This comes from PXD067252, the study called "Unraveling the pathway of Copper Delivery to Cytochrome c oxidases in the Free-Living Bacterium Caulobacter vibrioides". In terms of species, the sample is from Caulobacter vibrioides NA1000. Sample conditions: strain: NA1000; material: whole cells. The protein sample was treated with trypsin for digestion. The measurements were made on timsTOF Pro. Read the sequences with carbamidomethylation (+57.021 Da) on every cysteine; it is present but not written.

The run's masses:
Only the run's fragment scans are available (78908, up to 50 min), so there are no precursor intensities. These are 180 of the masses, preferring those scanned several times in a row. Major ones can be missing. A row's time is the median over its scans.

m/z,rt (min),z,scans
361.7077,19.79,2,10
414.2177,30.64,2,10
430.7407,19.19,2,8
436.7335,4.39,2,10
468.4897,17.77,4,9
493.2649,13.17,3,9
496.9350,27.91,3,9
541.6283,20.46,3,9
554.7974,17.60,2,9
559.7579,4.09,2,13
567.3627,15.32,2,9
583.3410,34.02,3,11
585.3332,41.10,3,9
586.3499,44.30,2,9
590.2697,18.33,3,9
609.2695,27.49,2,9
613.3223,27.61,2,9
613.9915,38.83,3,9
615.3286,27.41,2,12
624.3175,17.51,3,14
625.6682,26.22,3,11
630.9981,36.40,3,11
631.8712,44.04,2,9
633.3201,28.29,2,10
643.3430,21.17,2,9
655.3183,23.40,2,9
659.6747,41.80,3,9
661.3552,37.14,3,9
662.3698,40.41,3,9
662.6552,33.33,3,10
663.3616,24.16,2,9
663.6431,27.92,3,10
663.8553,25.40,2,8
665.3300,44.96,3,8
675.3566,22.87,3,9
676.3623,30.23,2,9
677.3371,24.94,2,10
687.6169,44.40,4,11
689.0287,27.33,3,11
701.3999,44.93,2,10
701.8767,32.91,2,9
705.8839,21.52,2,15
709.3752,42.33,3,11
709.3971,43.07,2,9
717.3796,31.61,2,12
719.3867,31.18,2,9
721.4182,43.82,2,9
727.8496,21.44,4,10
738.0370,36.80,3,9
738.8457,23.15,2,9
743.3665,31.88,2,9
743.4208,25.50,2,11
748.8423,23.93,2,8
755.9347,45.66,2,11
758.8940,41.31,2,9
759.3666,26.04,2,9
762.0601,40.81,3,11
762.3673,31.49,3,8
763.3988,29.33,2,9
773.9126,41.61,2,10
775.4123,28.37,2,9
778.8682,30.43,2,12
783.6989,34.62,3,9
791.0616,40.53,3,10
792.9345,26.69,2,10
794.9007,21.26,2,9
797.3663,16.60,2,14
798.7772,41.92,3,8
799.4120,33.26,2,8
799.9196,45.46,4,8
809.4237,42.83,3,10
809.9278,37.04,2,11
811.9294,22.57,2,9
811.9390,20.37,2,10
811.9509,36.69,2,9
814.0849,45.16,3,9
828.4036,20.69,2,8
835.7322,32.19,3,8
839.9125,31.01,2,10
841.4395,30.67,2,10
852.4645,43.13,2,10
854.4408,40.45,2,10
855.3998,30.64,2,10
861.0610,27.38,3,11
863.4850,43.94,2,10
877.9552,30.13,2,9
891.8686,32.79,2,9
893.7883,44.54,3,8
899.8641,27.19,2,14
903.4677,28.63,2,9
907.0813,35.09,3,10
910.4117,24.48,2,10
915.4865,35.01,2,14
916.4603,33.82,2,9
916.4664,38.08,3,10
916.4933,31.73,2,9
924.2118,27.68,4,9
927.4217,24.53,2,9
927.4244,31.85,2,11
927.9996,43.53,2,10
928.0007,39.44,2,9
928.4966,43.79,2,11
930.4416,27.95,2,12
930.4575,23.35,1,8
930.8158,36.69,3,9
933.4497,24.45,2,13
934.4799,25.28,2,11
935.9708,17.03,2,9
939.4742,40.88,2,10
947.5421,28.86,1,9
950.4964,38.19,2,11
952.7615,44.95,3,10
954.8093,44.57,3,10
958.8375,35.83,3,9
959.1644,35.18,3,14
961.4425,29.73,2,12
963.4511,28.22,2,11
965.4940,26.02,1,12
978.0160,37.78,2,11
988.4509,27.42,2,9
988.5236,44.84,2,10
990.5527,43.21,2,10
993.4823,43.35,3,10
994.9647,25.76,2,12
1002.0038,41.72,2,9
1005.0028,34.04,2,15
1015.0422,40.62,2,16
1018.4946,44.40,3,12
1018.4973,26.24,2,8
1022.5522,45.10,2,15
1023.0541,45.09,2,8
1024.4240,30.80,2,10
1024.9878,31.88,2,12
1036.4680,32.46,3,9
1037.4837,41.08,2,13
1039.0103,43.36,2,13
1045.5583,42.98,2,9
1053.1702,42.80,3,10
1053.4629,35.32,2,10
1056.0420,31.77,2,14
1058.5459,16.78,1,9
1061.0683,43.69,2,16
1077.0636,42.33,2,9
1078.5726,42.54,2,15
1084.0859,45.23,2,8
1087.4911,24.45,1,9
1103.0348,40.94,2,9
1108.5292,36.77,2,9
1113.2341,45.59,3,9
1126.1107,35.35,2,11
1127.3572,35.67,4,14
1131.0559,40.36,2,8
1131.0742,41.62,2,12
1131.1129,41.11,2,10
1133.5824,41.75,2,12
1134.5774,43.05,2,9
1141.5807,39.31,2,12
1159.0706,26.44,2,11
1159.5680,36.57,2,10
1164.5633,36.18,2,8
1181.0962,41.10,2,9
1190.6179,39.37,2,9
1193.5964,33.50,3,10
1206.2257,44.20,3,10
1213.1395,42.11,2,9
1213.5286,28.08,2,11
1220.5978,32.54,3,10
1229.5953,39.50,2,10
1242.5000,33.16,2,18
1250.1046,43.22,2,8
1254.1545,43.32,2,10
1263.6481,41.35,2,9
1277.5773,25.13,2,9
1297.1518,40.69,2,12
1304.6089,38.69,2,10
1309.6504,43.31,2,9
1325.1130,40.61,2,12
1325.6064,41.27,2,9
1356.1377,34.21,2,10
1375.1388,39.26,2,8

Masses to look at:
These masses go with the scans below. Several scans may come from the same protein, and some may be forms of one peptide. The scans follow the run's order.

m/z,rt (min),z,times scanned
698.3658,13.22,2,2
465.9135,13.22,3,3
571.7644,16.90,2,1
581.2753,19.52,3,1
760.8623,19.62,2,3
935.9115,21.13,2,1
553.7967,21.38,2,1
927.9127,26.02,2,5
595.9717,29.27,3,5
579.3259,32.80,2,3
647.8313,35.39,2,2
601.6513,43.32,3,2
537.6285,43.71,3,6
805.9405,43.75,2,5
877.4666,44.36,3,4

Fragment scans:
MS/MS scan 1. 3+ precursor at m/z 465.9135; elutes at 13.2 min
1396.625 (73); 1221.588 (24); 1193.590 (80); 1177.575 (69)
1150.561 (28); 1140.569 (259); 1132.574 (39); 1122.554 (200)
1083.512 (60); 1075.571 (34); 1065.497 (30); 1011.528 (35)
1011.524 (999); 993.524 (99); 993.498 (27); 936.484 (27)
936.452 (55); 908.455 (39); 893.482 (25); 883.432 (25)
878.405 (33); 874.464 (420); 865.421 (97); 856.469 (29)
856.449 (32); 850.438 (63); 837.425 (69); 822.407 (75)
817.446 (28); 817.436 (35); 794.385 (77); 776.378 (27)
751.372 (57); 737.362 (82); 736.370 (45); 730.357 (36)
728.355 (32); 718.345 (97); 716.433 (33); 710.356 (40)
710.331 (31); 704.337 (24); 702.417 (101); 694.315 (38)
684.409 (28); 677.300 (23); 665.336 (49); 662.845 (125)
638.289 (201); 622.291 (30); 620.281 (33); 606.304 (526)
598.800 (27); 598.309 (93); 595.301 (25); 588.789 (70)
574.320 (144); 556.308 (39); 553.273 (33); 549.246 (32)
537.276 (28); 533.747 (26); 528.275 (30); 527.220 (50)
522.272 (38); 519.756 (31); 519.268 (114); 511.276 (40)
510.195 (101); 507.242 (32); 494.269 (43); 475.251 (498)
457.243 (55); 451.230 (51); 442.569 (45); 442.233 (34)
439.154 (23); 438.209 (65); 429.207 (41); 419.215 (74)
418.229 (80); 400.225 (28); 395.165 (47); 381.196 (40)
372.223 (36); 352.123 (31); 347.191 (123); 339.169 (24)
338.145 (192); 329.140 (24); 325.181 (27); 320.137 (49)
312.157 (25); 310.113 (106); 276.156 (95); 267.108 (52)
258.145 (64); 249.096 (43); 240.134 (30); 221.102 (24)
Sequence: ALAEHGDKVGAAEK
Confidence: very strong
Could also be: none
Peak identities: 276.16: y2 | 347.19: y3 | 418.23: y4 | 475.25: y5 | 574.32: y6 | 702.42: y7 | 817.45: y8 | 874.46: y9 | 1011.52: y10 | 1140.57: y11 | 606.30: y12++ | 662.85: y13++ | 442.23: y13+++ | 522.27: b5 | 694.32: b7 | 822.41: b8 | 258.15: y2-H2O | 400.23: y4-H2O | 457.24: y5-H2O | 556.31: y6-H2O | 684.41: y7-H2O | 856.45: y9-H2O | 993.52: y10-H2O | 1122.55: y11-H2O | 1193.59: y12-H2O | 494.27: a5 | 249.10: int. EH-H2O | 267.11: int. EH | 310.11: int. HGD | 320.14: int. AEH-H2O | 338.15: int. AEH | 395.17: int. AEHG | 438.21: int. HGDK | 439.15: int. EHGD | 451.23: int. LAEH | 442.57: y13+++ 13C

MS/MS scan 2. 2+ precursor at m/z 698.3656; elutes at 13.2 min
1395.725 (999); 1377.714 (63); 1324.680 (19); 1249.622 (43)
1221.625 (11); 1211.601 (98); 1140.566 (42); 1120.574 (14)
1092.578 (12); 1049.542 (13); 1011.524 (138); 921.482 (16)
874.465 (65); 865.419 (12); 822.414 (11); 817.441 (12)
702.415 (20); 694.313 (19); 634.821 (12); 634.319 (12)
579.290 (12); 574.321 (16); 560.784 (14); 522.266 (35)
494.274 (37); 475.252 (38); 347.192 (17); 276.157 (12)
Same neutral mass as scan 1, in a different charge state and at about the same time. Shared peaks include that scan's y3, y5, y6, y7, y8, y9, y10 and y11.
Sequence: ALAEHGDKVGAAEK
Confidence: very strong
Could also be: none
Peak identities: 276.16: y2 | 347.19: y3 | 475.25: y5 | 574.32: y6 | 702.42: y7 | 817.44: y8 | 874.47: y9 | 1011.52: y10 | 1140.57: y11 | 1211.60: y12 | 1324.68: y13 | 522.27: b5 | 579.29: b6 | 694.31: b7 | 822.41: b8 | 921.48: b9 | 1049.54: b11 | 1120.57: b12 | 560.78: b12++ | 1249.62: b13 | 494.27: a5 | 1092.58: a12 | 1221.63: a13 | 1395.73: precursor

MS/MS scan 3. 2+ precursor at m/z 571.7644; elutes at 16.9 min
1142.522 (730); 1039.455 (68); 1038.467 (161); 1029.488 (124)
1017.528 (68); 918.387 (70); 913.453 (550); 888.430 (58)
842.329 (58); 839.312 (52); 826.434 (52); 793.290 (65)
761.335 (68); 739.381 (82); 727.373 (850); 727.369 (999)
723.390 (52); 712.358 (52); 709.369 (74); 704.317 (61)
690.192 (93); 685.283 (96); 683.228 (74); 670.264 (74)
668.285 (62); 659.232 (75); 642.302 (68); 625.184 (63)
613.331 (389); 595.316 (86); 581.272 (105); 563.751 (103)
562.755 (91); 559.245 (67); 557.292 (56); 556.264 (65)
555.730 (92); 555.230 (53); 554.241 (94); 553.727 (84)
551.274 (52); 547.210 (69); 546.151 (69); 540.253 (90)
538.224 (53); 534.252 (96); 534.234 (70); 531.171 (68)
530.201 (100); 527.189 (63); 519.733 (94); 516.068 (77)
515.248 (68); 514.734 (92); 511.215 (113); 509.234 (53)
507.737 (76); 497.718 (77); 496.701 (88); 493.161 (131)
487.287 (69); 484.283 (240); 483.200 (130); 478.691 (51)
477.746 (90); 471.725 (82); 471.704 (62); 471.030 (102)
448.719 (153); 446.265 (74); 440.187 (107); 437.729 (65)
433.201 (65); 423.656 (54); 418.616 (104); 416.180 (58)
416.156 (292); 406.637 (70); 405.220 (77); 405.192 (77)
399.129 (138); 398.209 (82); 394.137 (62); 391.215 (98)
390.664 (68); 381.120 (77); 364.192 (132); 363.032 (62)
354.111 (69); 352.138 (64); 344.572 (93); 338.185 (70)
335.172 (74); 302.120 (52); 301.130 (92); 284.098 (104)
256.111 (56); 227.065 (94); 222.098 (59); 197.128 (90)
Sequence: NDWNETHVK
Confidence: very strong
Could also be: none
Peak identities: 484.28: y4 | 613.33: y5 | 727.37: y6 | 364.19: y6++ | 913.45: y7 | 514.73: y8++ | 416.16: b3 | 530.20: b4 | 659.23: b5 | 595.32: y5-H2O | 709.37: y6-H2O | 448.72: y7-NH3++ | 399.13: b3-NH3 | 562.76: precursor-H2O++ | 1142.52: precursor | 338.19: int. THV

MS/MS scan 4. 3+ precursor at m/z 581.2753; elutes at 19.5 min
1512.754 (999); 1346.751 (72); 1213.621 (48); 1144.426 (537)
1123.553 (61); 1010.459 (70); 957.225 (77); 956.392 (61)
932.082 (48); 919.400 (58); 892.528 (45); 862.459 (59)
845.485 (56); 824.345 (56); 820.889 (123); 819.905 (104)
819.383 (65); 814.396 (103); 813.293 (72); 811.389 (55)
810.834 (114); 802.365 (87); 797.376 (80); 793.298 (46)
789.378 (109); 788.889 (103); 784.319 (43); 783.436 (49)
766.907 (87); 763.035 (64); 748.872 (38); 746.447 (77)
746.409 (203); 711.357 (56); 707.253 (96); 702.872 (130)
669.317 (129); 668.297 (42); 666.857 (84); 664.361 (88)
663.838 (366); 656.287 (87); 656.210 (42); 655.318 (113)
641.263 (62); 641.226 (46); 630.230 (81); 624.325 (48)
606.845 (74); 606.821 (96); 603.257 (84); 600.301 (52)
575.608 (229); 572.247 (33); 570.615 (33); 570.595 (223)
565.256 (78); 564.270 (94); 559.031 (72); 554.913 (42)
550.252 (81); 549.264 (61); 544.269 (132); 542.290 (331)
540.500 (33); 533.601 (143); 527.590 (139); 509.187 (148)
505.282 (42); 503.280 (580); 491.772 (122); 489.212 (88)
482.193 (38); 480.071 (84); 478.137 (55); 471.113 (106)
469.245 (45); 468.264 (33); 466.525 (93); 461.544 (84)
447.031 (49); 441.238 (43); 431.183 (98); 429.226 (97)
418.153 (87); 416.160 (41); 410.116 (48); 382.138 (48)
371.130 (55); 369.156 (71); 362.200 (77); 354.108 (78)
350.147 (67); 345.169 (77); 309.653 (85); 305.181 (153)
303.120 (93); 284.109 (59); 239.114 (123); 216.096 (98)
Against scan 3, this peptide measures about 599.29 Da heavier. Recurring here: scan 3's b3. Shifted by that mass, divided by the ion's charge: that scan's y6++ to 663.84 (y12++ here), y7 to 1512.75 (y13 here), y8++ to 814.40 (y14++ here).
Sequence: NDWNETHVKDPTTGK
Confidence: very strong
Could also be: none
Peak identities: 305.18: y3 | 503.28: y5 | 309.65: y6++ | 746.41: y7 | 845.49: y8 | 491.77: y9++ | 542.29: y10++ | 606.82: y11++ | 663.84: y12++ | 1512.75: y13 | 814.40: y14++ | 416.16: b3 | 600.30: y6-H2O | 655.32: y12-NH3++ | 641.23: b5-H2O | 575.61: precursor-NH3+++

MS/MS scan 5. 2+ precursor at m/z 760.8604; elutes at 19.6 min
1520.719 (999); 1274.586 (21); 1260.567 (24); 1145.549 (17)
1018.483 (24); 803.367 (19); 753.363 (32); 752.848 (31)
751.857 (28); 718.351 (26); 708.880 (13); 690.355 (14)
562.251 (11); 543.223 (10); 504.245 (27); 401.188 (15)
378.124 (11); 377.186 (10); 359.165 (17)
Sequence: VFQ[Deamidated]GERPMAQDNK
Confidence: strong
Could also be: none
Peak identities: 504.25: y4 | 803.37: y7 | 1274.59: y11 | 562.25: b5 | 718.35: b6 | 1145.55: b10 | 1260.57: b11 | 359.17: b3-NH3 | 690.36: a6 | 751.86: precursor-H2O++ | 1520.72: precursor

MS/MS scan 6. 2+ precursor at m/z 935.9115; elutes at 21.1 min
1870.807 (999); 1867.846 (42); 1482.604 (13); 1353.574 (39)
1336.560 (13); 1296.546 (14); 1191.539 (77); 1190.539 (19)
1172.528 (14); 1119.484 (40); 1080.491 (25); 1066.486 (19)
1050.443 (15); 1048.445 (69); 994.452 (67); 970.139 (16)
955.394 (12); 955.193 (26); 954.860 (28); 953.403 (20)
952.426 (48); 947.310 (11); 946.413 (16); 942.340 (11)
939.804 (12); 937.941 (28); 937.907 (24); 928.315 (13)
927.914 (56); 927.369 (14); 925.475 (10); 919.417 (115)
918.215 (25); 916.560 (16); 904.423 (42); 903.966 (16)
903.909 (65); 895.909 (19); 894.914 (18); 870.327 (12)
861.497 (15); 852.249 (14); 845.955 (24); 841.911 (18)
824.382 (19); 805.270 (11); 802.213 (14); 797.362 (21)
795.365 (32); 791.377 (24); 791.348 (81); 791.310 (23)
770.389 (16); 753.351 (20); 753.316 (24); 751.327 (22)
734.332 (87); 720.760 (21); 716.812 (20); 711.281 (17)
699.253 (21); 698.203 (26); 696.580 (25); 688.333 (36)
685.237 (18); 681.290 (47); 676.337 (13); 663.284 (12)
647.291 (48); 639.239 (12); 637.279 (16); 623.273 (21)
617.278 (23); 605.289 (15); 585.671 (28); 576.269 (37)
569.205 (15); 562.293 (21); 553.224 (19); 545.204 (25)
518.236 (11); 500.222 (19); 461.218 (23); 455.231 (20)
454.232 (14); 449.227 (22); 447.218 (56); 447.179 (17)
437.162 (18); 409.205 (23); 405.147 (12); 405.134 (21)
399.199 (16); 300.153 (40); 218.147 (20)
Sequence: LGEAM[Oxidation]YAAQ[Deamidated]QGSAEGGDAK
Confidence: strong
Could also be: none
Peak identities: 218.15: y2 | 447.22: y5 | 576.27: y6 | 647.29: y7 | 734.33: y8 | 791.35: y9 | 919.42: y10 | 1048.45: y11 | 1119.48: y12 | 1190.54: y13 | 1353.57: y14 | 300.15: b3 | 518.24: b5 | 681.29: b6 | 952.43: b9 | 1172.53: y13-H2O | 1336.56: y14-NH3 | 1482.60: y15-H2O | 454.23: b5-CH4SO | 500.22: b5-H2O | 663.28: b6-H2O | 688.33: b7-CH4SO | 903.91: precursor-CH4SO++ | 1870.81: precursor

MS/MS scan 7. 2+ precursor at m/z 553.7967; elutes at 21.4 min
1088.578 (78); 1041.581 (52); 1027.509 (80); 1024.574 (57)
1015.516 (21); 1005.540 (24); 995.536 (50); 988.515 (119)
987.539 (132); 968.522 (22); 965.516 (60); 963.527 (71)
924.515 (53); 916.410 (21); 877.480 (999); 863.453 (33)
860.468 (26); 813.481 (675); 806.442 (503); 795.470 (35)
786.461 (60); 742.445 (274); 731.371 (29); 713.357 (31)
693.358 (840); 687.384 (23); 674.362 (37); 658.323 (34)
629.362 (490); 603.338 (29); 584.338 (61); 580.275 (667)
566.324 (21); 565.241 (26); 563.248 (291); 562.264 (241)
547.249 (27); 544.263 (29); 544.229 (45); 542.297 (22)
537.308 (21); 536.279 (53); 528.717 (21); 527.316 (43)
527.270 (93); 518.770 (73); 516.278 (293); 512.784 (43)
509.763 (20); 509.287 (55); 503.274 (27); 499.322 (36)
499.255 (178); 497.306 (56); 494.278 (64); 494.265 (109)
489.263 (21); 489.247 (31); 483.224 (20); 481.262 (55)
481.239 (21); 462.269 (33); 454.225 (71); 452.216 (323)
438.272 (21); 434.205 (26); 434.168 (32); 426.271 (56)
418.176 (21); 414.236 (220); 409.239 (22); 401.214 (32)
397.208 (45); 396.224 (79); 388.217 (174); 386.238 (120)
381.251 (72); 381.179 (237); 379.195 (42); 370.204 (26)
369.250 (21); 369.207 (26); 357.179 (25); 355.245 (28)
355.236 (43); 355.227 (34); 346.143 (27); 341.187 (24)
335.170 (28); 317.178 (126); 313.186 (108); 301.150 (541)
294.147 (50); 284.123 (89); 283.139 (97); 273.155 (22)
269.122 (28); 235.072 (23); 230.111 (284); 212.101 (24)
Sequence: TQALIQASM[Oxidation]K
Confidence: very strong
Could also be: none
Peak identities: 294.15: y2 | 381.18: y3 | 452.22: y4 | 580.28: y5 | 693.36: y6 | 806.44: y7 | 877.48: y8 | 1005.54: y9 | 503.27: y9++ | 230.11: b2 | 301.15: b3 | 414.24: b4 | 527.32: b5 | 317.18: y3-CH4SO | 388.22: y4-CH4SO | 434.21: y4-H2O | 516.28: y5-CH4SO | 562.26: y5-H2O | 563.25: y5-NH3 | 629.36: y6-CH4SO | 742.45: y7-CH4SO | 813.48: y8-CH4SO | 988.52: y9-NH3 | 494.27: y9-H2O++ | 212.10: b2-H2O | 283.14: b3-H2O | 284.12: b3-NH3 | 396.22: b4-H2O | 397.21: b4-NH3 | 273.16: a3 | 386.24: a4 | 499.32: a5 | 235.07: int. SM[Oxidation] | 313.19: int. QAL | 355.24: int. LIQ | 426.27: int. QALI | 434.17: int. QASM[Oxidation]

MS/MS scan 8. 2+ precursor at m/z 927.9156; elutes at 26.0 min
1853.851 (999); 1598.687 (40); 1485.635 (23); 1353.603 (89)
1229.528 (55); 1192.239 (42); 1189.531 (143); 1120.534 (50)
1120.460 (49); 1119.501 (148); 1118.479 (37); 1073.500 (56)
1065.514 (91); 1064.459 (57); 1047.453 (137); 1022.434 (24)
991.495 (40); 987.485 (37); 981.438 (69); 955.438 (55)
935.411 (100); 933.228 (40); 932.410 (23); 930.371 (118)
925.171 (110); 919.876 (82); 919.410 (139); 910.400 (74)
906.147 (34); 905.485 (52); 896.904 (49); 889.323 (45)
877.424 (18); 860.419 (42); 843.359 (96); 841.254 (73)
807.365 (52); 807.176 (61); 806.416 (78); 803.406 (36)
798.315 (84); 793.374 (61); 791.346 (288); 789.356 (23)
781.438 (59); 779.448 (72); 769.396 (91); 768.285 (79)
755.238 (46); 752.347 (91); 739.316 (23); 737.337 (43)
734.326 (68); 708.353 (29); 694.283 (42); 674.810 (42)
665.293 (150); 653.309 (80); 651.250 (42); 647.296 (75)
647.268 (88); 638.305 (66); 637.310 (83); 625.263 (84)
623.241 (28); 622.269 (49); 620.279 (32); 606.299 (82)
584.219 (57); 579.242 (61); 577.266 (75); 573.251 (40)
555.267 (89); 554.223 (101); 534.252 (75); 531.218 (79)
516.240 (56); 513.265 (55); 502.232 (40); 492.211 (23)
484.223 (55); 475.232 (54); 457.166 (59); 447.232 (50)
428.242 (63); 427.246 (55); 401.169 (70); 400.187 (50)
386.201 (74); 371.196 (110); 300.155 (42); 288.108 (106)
Sequence: LGEAMYAAQQGSAEGGDAK via the M+1 peak
Confidence: moderate
Could also be: LGEAMYAAQ[Deamidated]QGSAEGGDAK (very weak)
Peak identities under the best match: 647.30: y7 | 734.33: y8 | 791.35: y9 | 919.41: y10 | 1047.45: y11 | 1118.48: y12 | 1189.53: y13 | 300.16: b3 | 371.20: b4 | 502.23: b5 | 665.29: b6 | 807.37: b8 | 935.41: b9 | 484.22: b5-H2O | 789.36: b8-H2O

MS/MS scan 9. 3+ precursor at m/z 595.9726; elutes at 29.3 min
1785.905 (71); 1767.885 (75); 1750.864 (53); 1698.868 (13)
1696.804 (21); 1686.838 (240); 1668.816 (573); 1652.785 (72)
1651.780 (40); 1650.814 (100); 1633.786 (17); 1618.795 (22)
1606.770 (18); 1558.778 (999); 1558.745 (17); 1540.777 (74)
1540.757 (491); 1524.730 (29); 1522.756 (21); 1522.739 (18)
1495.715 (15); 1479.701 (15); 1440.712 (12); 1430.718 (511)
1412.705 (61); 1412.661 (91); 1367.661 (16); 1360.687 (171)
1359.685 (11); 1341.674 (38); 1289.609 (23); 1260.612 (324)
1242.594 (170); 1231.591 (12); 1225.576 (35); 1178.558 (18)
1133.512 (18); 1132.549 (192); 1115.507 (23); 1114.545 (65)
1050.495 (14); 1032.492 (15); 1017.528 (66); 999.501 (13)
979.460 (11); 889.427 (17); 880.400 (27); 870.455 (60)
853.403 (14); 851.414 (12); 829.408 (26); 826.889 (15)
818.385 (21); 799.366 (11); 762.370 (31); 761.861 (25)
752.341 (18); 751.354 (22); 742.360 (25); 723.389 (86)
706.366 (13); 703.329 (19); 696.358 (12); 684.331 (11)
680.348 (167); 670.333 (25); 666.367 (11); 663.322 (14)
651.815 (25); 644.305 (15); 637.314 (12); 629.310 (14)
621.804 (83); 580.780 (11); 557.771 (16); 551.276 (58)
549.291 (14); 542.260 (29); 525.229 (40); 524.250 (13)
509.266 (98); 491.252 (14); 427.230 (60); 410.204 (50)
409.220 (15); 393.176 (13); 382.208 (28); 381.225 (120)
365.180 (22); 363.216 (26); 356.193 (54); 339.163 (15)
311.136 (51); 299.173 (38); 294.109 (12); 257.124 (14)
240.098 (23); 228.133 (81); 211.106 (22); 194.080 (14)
Sequence: VQQAVQDFFGREPHK
Confidence: very strong
Could also be: none
Peak identities: 381.23: y3 | 666.37: y5 | 723.39: y6 | 870.46: y7 | 1017.53: y8 | 509.27: y8++ | 1132.55: y9 | 1260.61: y10 | 1359.69: y11 | 680.35: y11++ | 1430.72: y12 | 1558.78: y13 | 1686.84: y14 | 228.13: b2 | 356.19: b3 | 427.23: b4 | 363.22: y3-H2O | 706.37: y6-NH3 | 1114.55: y9-H2O | 557.77: y9-H2O++ | 1242.59: y10-H2O | 621.80: y10-H2O++ | 1341.67: y11-H2O | 1412.71: y12-H2O | 1540.76: y13-H2O | 1668.82: y14-H2O | 211.11: b2-NH3 | 339.16: b3-NH3 | 409.22: b4-H2O | 410.20: b4-NH3 | 1785.91: precursor | 257.12: int. QQ | 299.17: int. QAV

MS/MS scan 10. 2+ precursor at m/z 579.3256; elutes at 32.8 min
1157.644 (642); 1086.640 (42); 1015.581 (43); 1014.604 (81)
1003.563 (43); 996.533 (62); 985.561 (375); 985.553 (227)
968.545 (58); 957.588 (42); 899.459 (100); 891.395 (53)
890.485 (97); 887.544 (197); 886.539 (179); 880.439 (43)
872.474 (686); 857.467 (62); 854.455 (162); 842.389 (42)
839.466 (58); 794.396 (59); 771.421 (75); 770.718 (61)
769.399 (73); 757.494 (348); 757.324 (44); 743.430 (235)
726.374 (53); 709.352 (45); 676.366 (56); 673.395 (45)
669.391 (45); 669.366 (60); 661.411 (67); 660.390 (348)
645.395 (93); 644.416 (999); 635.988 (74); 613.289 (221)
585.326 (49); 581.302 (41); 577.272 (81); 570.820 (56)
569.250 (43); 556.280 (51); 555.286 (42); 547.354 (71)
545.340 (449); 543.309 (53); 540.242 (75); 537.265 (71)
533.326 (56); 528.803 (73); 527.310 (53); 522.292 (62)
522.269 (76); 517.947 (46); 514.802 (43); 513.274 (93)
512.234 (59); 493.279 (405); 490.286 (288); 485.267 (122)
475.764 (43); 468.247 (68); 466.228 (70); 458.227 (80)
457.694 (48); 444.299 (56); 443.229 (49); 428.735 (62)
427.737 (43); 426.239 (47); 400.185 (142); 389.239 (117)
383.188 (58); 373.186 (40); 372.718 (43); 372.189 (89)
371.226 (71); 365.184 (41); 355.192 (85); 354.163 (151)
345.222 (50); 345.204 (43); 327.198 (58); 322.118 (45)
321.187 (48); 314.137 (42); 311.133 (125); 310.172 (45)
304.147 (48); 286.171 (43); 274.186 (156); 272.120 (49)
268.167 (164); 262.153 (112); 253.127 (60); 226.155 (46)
Sequence: TAIET[Dehydrated]GITELK
Confidence: strong
Could also be: none
Peak identities: 389.24: y3 | 490.29: y4 | 660.39: y6 | 743.43: y7 | 872.47: y8 | 985.55: y9 | 493.28: y9++ | 528.80: y10++ | 286.17: b3 | 555.29: b6 | 769.40: b8 | 371.23: y3-H2O | 854.46: y8-H2O | 427.74: y8-H2O++ | 968.55: y9-NH3 | 268.17: b3-H2O | 537.27: b6-H2O | 880.44: b9-H2O | 570.82: precursor-NH3++ | 1157.64: precursor

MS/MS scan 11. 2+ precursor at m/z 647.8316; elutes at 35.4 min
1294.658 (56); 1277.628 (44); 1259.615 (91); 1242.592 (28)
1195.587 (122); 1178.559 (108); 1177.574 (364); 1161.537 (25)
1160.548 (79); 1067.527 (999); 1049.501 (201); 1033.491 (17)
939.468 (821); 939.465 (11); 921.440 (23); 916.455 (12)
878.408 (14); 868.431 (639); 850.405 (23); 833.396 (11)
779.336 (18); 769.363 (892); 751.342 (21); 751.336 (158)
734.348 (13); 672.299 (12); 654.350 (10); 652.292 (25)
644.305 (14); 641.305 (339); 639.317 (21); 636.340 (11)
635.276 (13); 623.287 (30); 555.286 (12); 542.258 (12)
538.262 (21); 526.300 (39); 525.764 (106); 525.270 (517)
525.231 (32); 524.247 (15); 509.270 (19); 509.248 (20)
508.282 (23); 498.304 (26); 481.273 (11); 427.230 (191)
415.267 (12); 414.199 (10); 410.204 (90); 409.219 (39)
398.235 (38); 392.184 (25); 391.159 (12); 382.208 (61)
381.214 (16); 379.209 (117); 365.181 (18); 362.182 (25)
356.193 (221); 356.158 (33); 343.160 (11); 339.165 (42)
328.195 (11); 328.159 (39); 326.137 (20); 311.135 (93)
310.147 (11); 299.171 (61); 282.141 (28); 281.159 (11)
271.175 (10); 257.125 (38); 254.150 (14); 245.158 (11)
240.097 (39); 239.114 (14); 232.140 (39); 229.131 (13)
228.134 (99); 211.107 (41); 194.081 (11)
Compared with scan 9, the neutral mass is about 491.25 Da lighter. Recurring here: scan 9's b2, b3 and b4. Moved by the same mass: scan 9's y6 to 232.14 (y2 here), y7 to 379.21 (y3 here), y9 to 641.31 (y5 here), y10 to 769.36 (y6 here), y11 to 868.43 (y7 here).
Sequence: VQQAVQDFFGR
Confidence: very strong
Could also be: none
Peak identities: 232.14: y2 | 379.21: y3 | 641.31: y5 | 769.36: y6 | 868.43: y7 | 939.47: y8 | 1067.53: y9 | 1195.59: y10 | 228.13: b2 | 356.19: b3 | 427.23: b4 | 526.30: b5 | 916.46: b8 | 362.18: y3-NH3 | 509.25: y4-NH3 | 1177.57: y10-H2O | 1178.56: y10-NH3 | 211.11: b2-NH3 | 339.17: b3-NH3 | 409.22: b4-H2O | 410.20: b4-NH3 | 509.27: b5-NH3 | 328.20: a3 | 498.30: a5 | 639.32: precursor-NH3++ | 1294.66: precursor | 229.13: int. QQ-CO | 257.13: int. QQ | 299.17: int. QAV | 328.16: int. QQA | 343.16: int. VQD | 391.16: int. QDF | 414.20: int. AVQD

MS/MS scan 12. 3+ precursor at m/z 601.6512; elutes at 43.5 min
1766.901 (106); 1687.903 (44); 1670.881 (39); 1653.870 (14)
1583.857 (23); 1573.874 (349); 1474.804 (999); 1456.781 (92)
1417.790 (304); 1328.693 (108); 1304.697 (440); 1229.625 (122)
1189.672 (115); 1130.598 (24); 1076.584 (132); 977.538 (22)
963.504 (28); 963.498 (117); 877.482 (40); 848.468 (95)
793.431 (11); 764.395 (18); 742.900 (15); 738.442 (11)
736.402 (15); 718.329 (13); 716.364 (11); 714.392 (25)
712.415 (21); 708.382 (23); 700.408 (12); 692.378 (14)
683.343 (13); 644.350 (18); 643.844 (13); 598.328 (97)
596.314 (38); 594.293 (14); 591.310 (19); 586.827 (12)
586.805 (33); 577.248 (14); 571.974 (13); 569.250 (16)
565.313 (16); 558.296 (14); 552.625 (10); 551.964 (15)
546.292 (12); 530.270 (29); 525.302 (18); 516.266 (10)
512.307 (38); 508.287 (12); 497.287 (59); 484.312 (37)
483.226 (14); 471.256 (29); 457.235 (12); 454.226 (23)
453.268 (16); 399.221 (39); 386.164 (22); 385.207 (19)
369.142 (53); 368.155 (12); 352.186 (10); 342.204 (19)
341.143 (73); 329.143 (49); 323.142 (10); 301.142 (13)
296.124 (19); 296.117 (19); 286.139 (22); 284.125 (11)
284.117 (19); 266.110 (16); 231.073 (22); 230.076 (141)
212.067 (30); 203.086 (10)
Sequence: no confident match

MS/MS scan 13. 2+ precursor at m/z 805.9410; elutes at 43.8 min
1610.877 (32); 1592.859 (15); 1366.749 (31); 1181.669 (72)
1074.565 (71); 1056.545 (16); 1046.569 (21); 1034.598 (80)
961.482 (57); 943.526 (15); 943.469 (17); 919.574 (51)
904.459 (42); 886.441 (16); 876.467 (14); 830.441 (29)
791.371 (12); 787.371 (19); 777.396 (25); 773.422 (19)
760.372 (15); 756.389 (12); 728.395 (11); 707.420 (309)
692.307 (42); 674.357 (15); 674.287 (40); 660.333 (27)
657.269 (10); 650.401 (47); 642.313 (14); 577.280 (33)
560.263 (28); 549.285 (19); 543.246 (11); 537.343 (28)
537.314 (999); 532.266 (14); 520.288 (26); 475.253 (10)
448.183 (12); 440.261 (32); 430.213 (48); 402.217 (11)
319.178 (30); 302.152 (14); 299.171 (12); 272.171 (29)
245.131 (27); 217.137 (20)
Sequence: MLGQFDLVGIPPAPR
Confidence: very strong
Could also be: none
Peak identities: 272.17: y2 | 440.26: y4 | 537.31: y5 | 650.40: y6 | 707.42: y7 | 919.57: y9 | 1034.60: y10 | 1181.67: y11 | 1366.75: y13 | 245.13: b2 | 302.15: b3 | 430.21: b4 | 577.28: b5 | 692.31: b6 | 904.46: b8 | 961.48: b9 | 1074.57: b10 | 520.29: y5-NH3 | 886.44: b8-H2O | 943.47: b9-H2O | 1056.55: b10-H2O | 217.14: a2 | 402.22: a4 | 549.29: a5 | 876.47: a8 | 1046.57: a10 | 1610.88: precursor | 299.17: int. LGQ | 448.18: int. GQFD | 475.25: int. FDLV

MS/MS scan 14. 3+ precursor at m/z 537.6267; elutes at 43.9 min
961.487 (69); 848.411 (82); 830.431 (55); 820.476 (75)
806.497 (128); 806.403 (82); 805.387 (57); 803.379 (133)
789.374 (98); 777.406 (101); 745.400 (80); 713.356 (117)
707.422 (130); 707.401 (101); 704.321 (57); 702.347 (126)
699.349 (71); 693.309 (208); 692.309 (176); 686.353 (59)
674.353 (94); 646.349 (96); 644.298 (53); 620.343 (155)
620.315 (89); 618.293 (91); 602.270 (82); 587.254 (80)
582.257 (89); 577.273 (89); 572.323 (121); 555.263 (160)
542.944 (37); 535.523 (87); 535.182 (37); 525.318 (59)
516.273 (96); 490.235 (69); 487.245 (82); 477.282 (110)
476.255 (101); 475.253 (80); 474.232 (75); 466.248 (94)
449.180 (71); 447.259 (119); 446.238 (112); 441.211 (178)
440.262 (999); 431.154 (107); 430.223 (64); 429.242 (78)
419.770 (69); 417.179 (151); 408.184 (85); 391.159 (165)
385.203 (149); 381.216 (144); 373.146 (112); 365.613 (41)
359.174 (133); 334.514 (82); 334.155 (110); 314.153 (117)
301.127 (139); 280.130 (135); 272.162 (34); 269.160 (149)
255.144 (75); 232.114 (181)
Same neutral mass as scan 13, in a different charge state and at about the same time. Recurring here: scan 13's b5, b6, b9, y4 and y7.
Sequence: MLGQFDLVGIPPAPR
Confidence: very strong
Could also be: none
Peak identities: 440.26: y4 | 269.16: y5++ | 707.42: y7 | 806.50: y8 | 577.27: b5 | 692.31: b6 | 805.39: b7 | 961.49: b9 | 255.14: y2-NH3 | 646.35: y12-H2O++ | 391.16: int. QFD | 446.24: int. LGQF | 475.25: int. FDLV

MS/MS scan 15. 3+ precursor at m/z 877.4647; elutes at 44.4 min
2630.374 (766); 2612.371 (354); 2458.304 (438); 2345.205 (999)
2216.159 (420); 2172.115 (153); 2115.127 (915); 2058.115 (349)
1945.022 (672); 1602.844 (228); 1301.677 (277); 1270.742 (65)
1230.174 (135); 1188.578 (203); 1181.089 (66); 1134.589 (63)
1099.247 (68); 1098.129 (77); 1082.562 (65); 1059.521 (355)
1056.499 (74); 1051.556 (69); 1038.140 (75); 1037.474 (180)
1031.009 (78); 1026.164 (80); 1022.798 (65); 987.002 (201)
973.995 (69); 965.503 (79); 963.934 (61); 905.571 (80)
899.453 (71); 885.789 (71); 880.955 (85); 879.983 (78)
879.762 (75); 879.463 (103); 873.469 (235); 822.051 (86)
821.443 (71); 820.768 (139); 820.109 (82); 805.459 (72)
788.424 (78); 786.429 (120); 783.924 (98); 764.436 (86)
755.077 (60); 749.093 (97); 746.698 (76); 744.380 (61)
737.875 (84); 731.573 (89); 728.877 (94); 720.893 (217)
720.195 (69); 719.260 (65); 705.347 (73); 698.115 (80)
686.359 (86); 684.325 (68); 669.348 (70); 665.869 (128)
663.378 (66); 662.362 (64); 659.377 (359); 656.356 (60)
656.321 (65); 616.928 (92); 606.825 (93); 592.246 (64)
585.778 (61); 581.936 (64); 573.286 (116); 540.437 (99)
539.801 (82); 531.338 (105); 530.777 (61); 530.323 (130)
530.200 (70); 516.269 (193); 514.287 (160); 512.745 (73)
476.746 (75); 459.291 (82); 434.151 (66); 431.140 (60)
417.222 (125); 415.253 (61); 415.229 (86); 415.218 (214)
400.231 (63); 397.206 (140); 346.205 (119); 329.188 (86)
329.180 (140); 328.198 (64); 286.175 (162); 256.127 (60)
Relative to scan 10, the neutral mass is about 1472.74 Da heavier. The peaks in common include that scan's b3. Shifted by that mass: that scan's y7 to 2216.16 (y21 here), y8 to 2345.21 (y22 here), y9 to 2458.30 (y23 here).
Sequence: TAIETGITELKTALEGEDVEAIQAK
Confidence: very strong
Could also be: none
Peak identities: 346.21: y3 | 459.29: y4 | 530.32: y5 | 659.38: y6 | 873.47: y8 | 1059.52: y10 | 1188.58: y11 | 1301.68: y12 | 1945.02: y18 | 2058.12: y19 | 2115.13: y20 | 2216.16: y21 | 2345.21: y22 | 2458.30: y23 | 286.18: b3 | 415.22: b4 | 516.27: b5 | 573.29: b6 | 686.36: b7 | 786.43: b15++ | 879.46: b17++ | 2172.12: b21 | 328.20: y3-H2O | 329.18: y3-NH3 | 585.78: y11-H2O++ | 397.21: b4-H2O | 656.36: b13-H2O++ | 1134.59: b22-NH3++ | 2630.37: precursor | 431.14: int. EGED

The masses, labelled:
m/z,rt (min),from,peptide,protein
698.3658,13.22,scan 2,ALAEHGDKVGAAEK,dnaK
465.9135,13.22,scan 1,ALAEHGDKVGAAEK,dnaK
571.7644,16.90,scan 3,NDWNETHVK,TonB-dependent receptor protein (A0A0H3C698)
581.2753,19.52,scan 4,NDWNETHVKDPTTGK,TonB-dependent receptor protein (A0A0H3C698)
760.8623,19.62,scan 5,VFQ[Deamidated]GERPMAQDNK,dnaK
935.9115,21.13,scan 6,LGEAM[Oxidation]YAAQ[Deamidated]QGSAEGGDAK,dnaK
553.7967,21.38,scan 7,TQALIQASM[Oxidation]K,dnaK
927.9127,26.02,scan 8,LGEAMYAAQQGSAEGGDAK via the M+1 peak (modification uncertain),dnaK
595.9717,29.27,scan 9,VQQAVQDFFGREPHK,dnaK
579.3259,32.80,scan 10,TAIET[Dehydrated]GITELK,dnaK
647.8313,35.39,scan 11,VQQAVQDFFGR,dnaK
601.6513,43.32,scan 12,unknown,-
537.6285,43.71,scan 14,MLGQFDLVGIPPAPR,dnaK
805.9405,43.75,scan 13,MLGQFDLVGIPPAPR,dnaK
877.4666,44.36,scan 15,TAIETGITELKTALEGEDVEAIQAK,dnaK

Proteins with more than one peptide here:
- Scans 1, 2, 5, 6, 7, 8, 9, 10, 11, 13, 14 and 15: 9 peptides of Chaperone protein DnaK (dnaK, P20442). These scans cover residues 344-358, 435-462 and 544-611 of its 631 residues.
- Scans 3 and 4: 2 peptides of TonB-dependent receptor protein (CCNA_00224, A0A0H3C698). These scans cover residues 551-565 of its 681 residues.